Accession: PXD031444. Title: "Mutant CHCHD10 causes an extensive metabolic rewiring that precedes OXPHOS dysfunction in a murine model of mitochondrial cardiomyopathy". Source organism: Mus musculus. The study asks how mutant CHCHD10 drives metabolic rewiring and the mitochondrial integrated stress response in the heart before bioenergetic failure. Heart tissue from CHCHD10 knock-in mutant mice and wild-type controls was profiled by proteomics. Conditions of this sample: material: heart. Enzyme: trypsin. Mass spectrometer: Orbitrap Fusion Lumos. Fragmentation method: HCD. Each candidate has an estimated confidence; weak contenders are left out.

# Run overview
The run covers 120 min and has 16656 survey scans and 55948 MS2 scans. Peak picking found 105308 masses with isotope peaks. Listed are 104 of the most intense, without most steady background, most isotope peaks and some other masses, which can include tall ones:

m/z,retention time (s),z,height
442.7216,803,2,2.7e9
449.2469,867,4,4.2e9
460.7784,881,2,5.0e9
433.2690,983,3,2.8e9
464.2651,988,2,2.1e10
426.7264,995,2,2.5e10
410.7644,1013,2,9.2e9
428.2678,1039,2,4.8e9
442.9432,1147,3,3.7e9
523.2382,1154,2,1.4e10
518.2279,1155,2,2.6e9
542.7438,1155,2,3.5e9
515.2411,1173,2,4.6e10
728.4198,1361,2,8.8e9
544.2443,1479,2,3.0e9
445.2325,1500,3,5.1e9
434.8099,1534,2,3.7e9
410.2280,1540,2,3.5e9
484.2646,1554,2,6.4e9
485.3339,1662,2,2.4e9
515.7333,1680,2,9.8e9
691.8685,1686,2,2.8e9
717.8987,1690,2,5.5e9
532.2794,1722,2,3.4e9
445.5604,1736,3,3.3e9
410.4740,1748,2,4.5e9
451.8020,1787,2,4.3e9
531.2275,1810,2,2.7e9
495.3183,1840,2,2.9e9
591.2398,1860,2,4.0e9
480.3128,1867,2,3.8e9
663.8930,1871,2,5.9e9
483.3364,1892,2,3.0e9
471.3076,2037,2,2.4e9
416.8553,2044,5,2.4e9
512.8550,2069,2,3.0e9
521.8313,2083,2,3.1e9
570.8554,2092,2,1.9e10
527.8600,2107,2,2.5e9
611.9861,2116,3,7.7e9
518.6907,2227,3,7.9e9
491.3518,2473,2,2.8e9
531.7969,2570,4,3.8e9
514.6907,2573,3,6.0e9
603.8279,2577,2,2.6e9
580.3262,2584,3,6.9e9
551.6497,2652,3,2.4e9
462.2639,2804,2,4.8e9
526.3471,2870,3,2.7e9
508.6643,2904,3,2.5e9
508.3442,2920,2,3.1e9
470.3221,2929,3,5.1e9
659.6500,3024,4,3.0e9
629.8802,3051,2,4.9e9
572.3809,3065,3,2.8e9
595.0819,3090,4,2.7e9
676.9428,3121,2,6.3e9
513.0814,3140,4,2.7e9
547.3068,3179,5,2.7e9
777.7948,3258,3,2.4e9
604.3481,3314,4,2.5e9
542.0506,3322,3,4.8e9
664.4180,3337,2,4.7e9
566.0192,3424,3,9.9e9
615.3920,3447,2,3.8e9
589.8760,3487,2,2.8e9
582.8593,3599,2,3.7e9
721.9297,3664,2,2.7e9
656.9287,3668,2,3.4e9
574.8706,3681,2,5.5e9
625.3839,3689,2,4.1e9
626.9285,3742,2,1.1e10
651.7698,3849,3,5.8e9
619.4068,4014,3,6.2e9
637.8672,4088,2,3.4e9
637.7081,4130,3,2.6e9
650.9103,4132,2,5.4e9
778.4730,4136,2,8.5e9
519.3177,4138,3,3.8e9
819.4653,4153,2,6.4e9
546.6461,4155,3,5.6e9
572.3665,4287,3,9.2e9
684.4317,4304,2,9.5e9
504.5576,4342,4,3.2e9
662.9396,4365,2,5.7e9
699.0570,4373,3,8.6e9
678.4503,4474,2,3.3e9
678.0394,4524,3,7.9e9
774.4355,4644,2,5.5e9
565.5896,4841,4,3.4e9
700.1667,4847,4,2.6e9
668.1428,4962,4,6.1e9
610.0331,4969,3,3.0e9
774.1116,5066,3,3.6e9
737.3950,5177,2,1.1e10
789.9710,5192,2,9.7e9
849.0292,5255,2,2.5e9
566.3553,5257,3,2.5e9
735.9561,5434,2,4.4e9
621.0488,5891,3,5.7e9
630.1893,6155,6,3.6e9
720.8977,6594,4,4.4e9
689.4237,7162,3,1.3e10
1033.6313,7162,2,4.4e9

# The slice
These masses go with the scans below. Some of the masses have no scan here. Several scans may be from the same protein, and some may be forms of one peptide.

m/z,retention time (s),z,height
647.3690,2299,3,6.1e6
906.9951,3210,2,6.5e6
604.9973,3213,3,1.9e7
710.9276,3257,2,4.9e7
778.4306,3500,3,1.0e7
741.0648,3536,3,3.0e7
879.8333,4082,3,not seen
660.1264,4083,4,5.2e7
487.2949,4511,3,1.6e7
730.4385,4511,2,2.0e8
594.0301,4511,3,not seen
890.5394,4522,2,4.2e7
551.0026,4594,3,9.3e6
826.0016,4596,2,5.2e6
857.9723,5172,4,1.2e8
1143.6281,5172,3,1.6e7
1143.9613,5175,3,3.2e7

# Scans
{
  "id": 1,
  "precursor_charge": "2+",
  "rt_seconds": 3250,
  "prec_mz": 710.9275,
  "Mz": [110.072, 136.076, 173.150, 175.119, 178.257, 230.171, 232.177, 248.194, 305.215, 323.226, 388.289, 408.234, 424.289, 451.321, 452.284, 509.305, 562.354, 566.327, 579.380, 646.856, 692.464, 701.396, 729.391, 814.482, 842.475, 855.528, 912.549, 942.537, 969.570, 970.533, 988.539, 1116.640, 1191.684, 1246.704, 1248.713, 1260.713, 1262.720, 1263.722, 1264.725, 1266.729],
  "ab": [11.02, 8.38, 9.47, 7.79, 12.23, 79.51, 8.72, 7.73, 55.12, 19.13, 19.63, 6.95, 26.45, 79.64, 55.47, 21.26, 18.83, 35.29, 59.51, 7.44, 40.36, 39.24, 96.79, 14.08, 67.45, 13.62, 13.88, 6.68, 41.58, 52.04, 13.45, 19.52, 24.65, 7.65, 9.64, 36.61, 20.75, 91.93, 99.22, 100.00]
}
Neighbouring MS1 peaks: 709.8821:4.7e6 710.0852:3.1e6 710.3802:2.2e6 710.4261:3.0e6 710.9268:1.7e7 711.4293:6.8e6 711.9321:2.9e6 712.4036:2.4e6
ID: (+304.21)-FGGYIQK(+304.21), firm
Fragment assignments:
451.321,y1
579.380,y2
692.464,y3
855.528,y4
912.549,y5
969.570,y6
452.284,b1
509.305,b2
566.327,b3
729.391,b4
842.475,b5
970.533,b6
562.354,y2-17
424.289,a1
701.396,a4
814.482,a5
942.537,a6
136.076,imm(Y)
305.215,whole tag

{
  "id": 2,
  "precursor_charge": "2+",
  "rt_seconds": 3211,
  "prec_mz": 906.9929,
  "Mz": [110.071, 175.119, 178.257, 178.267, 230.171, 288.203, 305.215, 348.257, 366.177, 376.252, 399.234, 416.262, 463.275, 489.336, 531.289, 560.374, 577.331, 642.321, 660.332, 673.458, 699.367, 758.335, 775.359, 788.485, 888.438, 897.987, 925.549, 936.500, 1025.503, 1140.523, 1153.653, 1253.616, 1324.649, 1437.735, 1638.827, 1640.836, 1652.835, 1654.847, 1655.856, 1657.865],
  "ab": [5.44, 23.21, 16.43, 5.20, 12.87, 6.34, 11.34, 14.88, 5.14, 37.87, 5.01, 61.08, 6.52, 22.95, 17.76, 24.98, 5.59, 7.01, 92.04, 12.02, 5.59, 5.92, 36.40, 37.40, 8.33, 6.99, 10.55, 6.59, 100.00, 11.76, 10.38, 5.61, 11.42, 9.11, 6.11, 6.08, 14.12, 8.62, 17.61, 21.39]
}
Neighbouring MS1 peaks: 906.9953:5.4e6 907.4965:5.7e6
ID: (+304.21)-ALAIDHLN(+0.98)EDQLR, firm
Fragment assignments:
175.119,y1
288.203,y2
416.262,y3
531.289,y4
660.332,y5
775.359,y6
888.438,y7
1025.503,y8
1140.523,y9
1253.616,y10
1324.649,y11
1437.735,y12
376.252,b1
489.336,b2
560.374,b3
673.458,b4
788.485,b5
925.549,b6
463.275,b6^2
1153.653,b8
577.331,b8^2
699.367,b10^2
399.234,y3-17
642.321,y5-18
758.335,y6-17
348.257,a1
897.987,precursor-18^2
366.177,int(IDH)
110.071,imm(H)
305.215,whole tag

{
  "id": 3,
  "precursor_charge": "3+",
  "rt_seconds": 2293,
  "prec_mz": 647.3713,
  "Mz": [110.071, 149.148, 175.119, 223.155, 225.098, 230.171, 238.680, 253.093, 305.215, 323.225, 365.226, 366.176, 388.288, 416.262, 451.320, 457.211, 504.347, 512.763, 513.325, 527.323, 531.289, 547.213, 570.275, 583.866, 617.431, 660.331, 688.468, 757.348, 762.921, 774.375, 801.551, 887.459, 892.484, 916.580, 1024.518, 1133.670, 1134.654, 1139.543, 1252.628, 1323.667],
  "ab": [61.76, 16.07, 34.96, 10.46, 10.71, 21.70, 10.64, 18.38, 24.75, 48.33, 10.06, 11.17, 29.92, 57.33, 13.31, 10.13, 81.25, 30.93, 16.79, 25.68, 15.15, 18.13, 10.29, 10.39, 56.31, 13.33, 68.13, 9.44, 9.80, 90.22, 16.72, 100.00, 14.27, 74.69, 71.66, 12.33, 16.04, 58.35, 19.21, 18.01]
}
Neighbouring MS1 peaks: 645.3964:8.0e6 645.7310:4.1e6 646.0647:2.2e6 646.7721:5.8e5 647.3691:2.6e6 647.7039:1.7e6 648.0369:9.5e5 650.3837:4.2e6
Relative to scan 2, this peptide measures about 127.12 Da heavier. Shared peaks include that scan's y1, y3, y4 and y5. Moved by the same mass, divided by the ion's charge: scan 2's b10^2 to 762.921 (b11^2 here).
ID: K(+304.21)ALAIDHLNEDQLR, good; else (+304.21)-KALAIDHLNEDQLR, speculative
Fragment assignments (first sequence):
175.119,y1
416.262,y3
531.289,y4
660.331,y5
774.375,y6
887.459,y7
1024.518,y8
512.763,y8^2
1139.543,y9
570.275,y9^2
1252.628,y10
1323.667,y11
504.347,b2
617.431,b3
688.468,b4
801.551,b5
916.580,b6
527.323,b7^2
583.866,b8^2
762.921,b11^2
757.348,y6-17
225.098,int(DH-28)
253.093,int(DH)
366.176,int(IDH)
110.071,imm(H)
305.215,whole tag

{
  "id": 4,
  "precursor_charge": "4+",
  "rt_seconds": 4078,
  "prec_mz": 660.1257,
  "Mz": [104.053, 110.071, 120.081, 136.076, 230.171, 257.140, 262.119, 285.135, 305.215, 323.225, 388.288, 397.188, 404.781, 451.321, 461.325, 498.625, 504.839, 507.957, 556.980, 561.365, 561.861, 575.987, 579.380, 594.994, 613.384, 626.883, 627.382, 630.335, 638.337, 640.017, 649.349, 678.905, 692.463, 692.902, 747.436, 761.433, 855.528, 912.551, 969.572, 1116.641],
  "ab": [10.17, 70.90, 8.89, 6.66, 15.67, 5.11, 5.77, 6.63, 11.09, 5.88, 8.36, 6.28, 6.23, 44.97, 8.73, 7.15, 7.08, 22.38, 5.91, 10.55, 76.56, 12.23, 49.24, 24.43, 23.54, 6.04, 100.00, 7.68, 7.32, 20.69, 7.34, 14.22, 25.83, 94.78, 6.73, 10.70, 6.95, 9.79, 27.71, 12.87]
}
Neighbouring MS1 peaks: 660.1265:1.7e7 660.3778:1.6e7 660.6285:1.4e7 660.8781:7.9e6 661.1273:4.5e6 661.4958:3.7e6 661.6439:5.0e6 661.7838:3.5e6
Compared with scan 1, the neutral mass is about 1216.63 Da heavier. The peaks in common include scan 1's y1, y2, y3, y4, y5 and y6.
ID: (+304.21)-K(+304.21)ALSNMMHFGGYIQK(+304.21), firm
Fragment assignments:
451.321,y1
579.380,y2
692.463,y3
855.528,y4
912.551,y5
969.572,y6
1116.641,y7
404.781,b2^2
461.325,b3^2
504.839,b4^2
561.861,b5^2
627.382,b6^2
692.902,b7^2
761.433,b8^2
507.957,b8^3
556.980,b9^3
575.987,b10^3
594.994,b11^3
649.349,b12^3
257.140,int(HF-28)
262.119,int(FGG)
285.135,int(HF)
104.053,imm(M)
110.071,imm(H)
120.081,imm(F)
136.076,imm(Y)
305.215,whole tag

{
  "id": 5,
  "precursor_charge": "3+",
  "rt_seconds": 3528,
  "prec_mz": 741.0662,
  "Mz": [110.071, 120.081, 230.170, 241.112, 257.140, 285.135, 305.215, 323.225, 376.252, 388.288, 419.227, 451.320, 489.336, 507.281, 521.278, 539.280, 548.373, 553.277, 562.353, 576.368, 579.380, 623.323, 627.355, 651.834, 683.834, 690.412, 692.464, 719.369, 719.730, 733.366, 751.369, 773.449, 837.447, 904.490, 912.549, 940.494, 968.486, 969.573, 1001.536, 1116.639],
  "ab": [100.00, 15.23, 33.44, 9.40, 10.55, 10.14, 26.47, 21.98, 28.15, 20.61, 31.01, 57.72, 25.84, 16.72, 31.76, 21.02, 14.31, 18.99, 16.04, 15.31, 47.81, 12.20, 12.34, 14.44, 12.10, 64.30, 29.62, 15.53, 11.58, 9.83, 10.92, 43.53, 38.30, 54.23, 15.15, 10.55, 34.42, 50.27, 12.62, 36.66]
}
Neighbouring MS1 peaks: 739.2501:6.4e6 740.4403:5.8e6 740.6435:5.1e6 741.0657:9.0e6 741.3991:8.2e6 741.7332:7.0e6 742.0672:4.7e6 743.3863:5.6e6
Against scan 4, the neutral mass is about 416.30 Da lighter. Recurring here: scan 4's y1, y2, y3, y5, y6 and y7. Shifted by that mass, divided by the ion's charge: scan 4's b8^2 to 553.277 (b7^2 here).
ID: (+304.21)-ALSNM(+15.99)MHFGGYIQK(+304.21), firm
Fragment assignments:
451.320,y1
579.380,y2
692.464,y3
912.549,y5
969.573,y6
1116.639,y7
627.355,y8^2
376.252,b1
489.336,b2
576.368,b3
690.412,b4
837.447,b5
968.486,b6
553.277,b7^2
683.834,b10^2
562.353,y2-17
773.449,b5-64
904.490,b6-64
548.373,a3
940.494,a6
719.730,precursor-64^3
257.140,int(HF-28)
285.135,int(HF)
110.071,imm(H)
120.081,imm(F)
305.215,whole tag

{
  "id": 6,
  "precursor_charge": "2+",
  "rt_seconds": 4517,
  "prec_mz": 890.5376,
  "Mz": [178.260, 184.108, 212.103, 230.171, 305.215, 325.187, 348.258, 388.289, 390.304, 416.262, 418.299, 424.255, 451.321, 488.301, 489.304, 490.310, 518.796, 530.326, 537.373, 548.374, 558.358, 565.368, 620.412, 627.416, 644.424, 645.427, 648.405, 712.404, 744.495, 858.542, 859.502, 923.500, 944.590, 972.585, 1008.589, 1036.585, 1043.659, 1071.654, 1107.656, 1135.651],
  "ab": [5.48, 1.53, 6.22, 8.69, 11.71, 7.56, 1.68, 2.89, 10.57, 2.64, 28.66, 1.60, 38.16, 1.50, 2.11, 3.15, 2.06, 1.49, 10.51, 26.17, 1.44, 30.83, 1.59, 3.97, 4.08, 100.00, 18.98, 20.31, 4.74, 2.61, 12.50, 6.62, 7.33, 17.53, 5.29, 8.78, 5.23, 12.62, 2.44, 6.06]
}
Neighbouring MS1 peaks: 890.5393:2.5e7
ID: (+304.21)-LFM(+15.99)PNLVPPK(+304.21), firm
Fragment assignments:
451.321,y1
548.374,y2
645.427,y3
744.495,y4
418.299,b1
565.368,b2
712.404,b3
923.500,b5
1036.585,b6
1135.651,b7
627.416,y3-18
648.405,b3-64
859.502,b5-64
972.585,b6-64
1071.654,b7-64
390.304,a1
537.373,a2
1008.589,a6
1107.656,a7
858.542,precursor-64^2
184.108,int(PN-28)
212.103,int(PN)
325.187,int(PNL)
424.255,int(PNLV)
305.215,whole tag

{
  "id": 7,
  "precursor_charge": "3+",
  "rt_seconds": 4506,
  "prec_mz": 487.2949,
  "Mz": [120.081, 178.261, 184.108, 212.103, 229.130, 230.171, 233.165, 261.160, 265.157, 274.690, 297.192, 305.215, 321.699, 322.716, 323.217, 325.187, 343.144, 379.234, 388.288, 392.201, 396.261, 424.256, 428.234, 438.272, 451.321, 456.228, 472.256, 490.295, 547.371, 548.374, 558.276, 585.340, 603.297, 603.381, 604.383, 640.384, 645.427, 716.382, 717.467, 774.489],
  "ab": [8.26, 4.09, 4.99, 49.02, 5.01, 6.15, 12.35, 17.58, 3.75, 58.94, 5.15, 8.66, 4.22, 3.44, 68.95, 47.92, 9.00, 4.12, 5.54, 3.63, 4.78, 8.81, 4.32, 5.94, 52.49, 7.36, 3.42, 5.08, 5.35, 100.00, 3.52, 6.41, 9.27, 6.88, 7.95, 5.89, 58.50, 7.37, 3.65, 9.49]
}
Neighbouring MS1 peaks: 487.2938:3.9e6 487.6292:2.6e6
Against scan 6, the neutral mass is about 320.20 Da lighter. Recurring here: that scan's y1, y2 and y3. Moved by the same mass: scan 6's b3 to 392.201, b5 to 603.297, b6 to 716.382.
ID: LFMPNLVPPK(+304.21), firm
Fragment assignments:
451.321,y1
548.374,y2
274.690,y2^2
645.427,y3
323.217,y3^2
261.160,b2
392.201,b3
603.297,b5
716.382,b6
233.165,a2
184.108,int(PN-28)
212.103,int(PN)
325.187,int(PNL)
343.144,int(MPN)
424.256,int(PNLV)
456.228,int(MPNL)
120.081,imm(F)
305.215,whole tag

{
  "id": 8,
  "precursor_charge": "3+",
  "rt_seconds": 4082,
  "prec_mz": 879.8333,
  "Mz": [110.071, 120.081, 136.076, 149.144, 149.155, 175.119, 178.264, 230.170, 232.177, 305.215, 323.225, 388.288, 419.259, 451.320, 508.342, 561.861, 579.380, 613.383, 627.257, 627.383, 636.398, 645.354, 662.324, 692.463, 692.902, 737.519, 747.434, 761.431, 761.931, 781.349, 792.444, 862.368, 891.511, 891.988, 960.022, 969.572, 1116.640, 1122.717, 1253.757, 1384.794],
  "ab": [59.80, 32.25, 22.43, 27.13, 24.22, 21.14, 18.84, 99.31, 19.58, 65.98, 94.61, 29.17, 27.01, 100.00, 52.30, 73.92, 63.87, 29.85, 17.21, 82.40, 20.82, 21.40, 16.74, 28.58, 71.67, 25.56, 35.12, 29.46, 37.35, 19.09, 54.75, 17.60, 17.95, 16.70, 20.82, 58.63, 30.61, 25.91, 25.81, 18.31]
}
The same neutral mass as scan 4, in a different charge state and at about the same time. Shared peaks include scan 4's b6^2, b7^2, b8^2, y1, y2, y3, y6 and y7.
ID: (+304.21)-K(+304.21)ALSNMMHFGGYIQK(+304.21), firm
Fragment assignments:
451.320,y1
579.380,y2
692.463,y3
969.572,y6
1116.640,y7
737.519,b1
1122.717,b5
561.861,b5^2
1253.757,b6
627.383,b6^2
1384.794,b7
692.902,b7^2
761.431,b8^2
891.988,b11^2
110.071,imm(H)
120.081,imm(F)
136.076,imm(Y)
305.215,whole tag
761.931,b8^2 M+1

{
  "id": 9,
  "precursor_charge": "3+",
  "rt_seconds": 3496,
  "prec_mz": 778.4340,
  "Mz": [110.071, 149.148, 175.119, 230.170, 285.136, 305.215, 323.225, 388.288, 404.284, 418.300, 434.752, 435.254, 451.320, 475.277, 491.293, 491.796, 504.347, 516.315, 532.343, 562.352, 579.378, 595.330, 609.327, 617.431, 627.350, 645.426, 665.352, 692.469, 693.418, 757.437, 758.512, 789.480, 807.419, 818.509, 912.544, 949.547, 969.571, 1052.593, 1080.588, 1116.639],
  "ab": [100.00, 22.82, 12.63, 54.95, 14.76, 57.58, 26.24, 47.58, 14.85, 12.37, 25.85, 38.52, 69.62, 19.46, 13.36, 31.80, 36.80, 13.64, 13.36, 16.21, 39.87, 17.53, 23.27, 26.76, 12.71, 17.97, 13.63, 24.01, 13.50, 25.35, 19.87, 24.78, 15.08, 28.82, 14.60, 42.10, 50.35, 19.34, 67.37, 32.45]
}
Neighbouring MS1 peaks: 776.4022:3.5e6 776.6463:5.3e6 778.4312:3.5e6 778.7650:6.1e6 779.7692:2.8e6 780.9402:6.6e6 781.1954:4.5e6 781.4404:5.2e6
Against scan 4, the neutral mass is about 304.19 Da lighter. The peaks in common include that scan's y1, y2, y3, y5, y6 and y7. Shifted by that mass, divided by the ion's charge: that scan's b6^2 to 475.277, b8^2 to 609.327.
ID: K(+304.21)ALSNMMHFGGYIQK(+304.21), good; else (+304.21)-KALSNMMHFGGYIQK(+304.21), speculative
Fragment assignments (first sequence):
451.320,y1
579.378,y2
692.469,y3
912.544,y5
969.571,y6
1116.639,y7
627.350,y8^2
504.347,b2
617.431,b3
818.509,b5
949.547,b6
475.277,b6^2
1080.588,b7
609.327,b8^2
562.352,y2-17
1052.593,a7
285.136,int(HF)
110.071,imm(H)
305.215,whole tag

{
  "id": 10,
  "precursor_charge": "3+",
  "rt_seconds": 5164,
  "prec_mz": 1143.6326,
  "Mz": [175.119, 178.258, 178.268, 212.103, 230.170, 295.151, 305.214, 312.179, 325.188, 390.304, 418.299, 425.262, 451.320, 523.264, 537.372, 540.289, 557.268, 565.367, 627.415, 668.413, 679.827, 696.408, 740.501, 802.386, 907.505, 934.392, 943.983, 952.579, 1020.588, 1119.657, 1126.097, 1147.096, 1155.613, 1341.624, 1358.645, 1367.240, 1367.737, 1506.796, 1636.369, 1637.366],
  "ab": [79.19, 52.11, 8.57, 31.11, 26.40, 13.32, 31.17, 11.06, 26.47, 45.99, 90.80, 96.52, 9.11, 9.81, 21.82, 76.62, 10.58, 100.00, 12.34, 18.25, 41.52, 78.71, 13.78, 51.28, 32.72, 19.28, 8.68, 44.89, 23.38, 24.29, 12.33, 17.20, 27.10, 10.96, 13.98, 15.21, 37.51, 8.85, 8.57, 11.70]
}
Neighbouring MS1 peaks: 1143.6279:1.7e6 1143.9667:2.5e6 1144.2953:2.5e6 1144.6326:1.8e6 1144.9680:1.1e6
ID: (+304.21)-LFMPNLVPPK(+304.21)IPDGERVDFDDIHR, firm
Fragment assignments:
175.119,y1
312.179,y2
425.262,y3
540.289,y4
802.386,y6
1358.645,y11
679.827,y11^2
1155.613,y17^2
1367.240,y21^2
418.299,b1
565.367,b2
696.408,b3
907.505,b5
1020.588,b6
1119.657,b7
295.151,y2-17
523.264,y4-17
1341.624,y11-17
1147.096,y17-17^2
390.304,a1
537.372,a2
668.413,a3
212.103,int(PN)
325.188,int(PNL)
627.415,int(PPK(+304.21))
740.501,int(PPK(+304.21)I)
952.579,int(PPK(+304.21)IPD)
305.214,whole tag
1367.737,y21^2 M+1

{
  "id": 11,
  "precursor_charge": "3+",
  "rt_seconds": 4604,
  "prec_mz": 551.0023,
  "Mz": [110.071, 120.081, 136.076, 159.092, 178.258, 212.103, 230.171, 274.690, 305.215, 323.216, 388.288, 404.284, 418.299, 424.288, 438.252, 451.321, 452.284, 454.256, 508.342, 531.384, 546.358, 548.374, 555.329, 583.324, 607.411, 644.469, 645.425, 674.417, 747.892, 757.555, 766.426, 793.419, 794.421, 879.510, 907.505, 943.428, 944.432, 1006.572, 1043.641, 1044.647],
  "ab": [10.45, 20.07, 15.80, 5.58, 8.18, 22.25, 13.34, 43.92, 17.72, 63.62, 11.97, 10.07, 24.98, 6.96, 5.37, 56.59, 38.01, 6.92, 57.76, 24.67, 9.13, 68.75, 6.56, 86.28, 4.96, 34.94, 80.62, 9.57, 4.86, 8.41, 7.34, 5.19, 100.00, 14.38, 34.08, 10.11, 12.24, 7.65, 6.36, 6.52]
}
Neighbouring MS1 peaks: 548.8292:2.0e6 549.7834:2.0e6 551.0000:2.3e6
Relative to scan 7, this peptide measures about 191.12 Da heavier. Shared peaks include scan 7's y1, y2, y2^2, y3 and y3^2. Shifted by that mass: that scan's b2 to 452.284 (b1 here), b3 to 583.324 (b2 here), b5 to 794.421 (b4 here), b6 to 907.505 (b5 here).
ID: (+304.21)-FMPNLVPPK(+304.21), firm
Fragment assignments:
451.321,y1
548.374,y2
274.690,y2^2
645.425,y3
323.216,y3^2
452.284,b1
583.324,b2
794.421,b4
907.505,b5
1006.572,b6
424.288,a1
555.329,a2
766.426,a4
879.510,a5
212.103,int(PN)
120.081,imm(F)
305.215,whole tag

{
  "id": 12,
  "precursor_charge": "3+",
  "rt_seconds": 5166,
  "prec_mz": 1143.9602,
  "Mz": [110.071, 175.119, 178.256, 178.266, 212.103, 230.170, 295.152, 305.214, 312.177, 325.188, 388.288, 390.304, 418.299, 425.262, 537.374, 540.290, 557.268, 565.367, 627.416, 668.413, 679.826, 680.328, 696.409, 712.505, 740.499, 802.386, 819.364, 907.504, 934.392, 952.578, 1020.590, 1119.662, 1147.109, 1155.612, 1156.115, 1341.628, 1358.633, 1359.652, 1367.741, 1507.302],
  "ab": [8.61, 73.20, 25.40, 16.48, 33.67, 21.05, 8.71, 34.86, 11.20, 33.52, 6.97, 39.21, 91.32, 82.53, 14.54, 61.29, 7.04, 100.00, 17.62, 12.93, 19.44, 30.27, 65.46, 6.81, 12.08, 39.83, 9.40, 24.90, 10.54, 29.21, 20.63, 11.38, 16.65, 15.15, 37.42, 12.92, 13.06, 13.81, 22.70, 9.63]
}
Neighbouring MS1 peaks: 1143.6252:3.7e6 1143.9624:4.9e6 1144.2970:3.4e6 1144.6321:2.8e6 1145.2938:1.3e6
ID: (+304.21)-LFMPNLVPPK(+304.21)IPDGERVDFDDIHR as its M+1 isotope, good
Fragment assignments:
175.119,y1
312.177,y2
425.262,y3
540.290,y4
802.386,y6
679.826,y11^2
1155.612,y17^2
418.299,b1
565.367,b2
696.409,b3
907.504,b5
1020.590,b6
1119.662,b7
295.152,y2-17
1341.628,y11-17
1147.109,y17-17^2
390.304,a1
537.374,a2
668.413,a3
212.103,int(PN)
325.188,int(PNL)
627.416,int(PPK(+304.21))
740.499,int(PPK(+304.21)I)
952.578,int(PPK(+304.21)IPD)
110.071,imm(H)
305.214,whole tag
680.328,y11^2 M+1
1156.115,y17^2 M+1

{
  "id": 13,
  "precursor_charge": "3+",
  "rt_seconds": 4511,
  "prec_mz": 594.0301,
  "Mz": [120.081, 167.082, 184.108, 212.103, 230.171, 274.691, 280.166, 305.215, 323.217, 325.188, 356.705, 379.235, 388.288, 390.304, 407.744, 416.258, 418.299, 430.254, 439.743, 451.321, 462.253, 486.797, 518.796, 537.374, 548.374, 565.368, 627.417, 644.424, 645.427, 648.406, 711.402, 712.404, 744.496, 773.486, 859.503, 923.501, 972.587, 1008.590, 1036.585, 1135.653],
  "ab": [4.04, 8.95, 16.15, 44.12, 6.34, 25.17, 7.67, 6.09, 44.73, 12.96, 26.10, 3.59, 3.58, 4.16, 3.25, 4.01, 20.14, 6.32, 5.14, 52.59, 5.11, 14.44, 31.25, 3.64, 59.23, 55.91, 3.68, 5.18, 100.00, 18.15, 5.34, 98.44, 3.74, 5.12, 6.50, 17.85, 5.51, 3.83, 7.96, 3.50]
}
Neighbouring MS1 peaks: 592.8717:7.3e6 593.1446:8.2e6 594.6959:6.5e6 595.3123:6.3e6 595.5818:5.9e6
The same neutral mass as scan 6, at another charge and at about the same time. Recurring here: scan 6's b3, b5, b6, b7, y1, y2, y3 and y4.
ID: (+304.21)-LFM(+15.99)PNLVPPK(+304.21), firm
Fragment assignments:
451.321,y1
548.374,y2
274.691,y2^2
645.427,y3
323.217,y3^2
744.496,y4
418.299,b1
565.368,b2
712.404,b3
923.501,b5
1036.585,b6
1135.653,b7
627.417,y3-18
648.406,b3-64
859.503,b5-64
972.587,b6-64
390.304,a1
537.374,a2
1008.590,a6
184.108,int(PN-28)
212.103,int(PN)
325.188,int(PNL)
120.081,imm(F)
305.215,whole tag

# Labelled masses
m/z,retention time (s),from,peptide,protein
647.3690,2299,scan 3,K(+304.21)ALAIDHLNEDQLR (site uncertain),Tnnt2
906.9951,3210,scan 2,(+304.21)-ALAIDHLN(+0.98)EDQLR,Tnnt2
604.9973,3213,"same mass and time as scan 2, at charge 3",(+304.21)-ALAIDHLN(+0.98)EDQLR,Tnnt2
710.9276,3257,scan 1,(+304.21)-FGGYIQK(+304.21),Tnnt2
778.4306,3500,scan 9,K(+304.21)ALSNMMHFGGYIQK(+304.21) (site uncertain),Tnnt2
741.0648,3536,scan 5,(+304.21)-ALSNM(+15.99)MHFGGYIQK(+304.21),Tnnt2
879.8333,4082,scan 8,(+304.21)-K(+304.21)ALSNMMHFGGYIQK(+304.21),Tnnt2
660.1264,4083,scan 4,(+304.21)-K(+304.21)ALSNMMHFGGYIQK(+304.21),Tnnt2
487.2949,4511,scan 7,LFMPNLVPPK(+304.21),Tnnt2
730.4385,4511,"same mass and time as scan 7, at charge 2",LFMPNLVPPK(+304.21),Tnnt2
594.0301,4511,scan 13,(+304.21)-LFM(+15.99)PNLVPPK(+304.21),Tnnt2
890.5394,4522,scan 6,(+304.21)-LFM(+15.99)PNLVPPK(+304.21),Tnnt2
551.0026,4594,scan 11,(+304.21)-FMPNLVPPK(+304.21),Tnnt2
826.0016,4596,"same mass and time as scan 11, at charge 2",(+304.21)-FMPNLVPPK(+304.21),Tnnt2
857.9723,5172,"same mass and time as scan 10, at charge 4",(+304.21)-LFMPNLVPPK(+304.21)IPDGERVDFDDIHR,Tnnt2
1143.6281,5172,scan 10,(+304.21)-LFMPNLVPPK(+304.21)IPDGERVDFDDIHR,Tnnt2
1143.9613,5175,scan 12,(+304.21)-LFMPNLVPPK(+304.21)IPDGERVDFDDIHR as its M+1 isotope,Tnnt2

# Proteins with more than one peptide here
- Scans 1, 2, 3, 4, 5, 6, 7, 8, 9, 10, 11, 12 and 13: 8 peptides of Troponin T, cardiac muscle (Tnnt2, P50752). These scans cover residues 82-105, 189-203 and 230-243 of its 301 residues.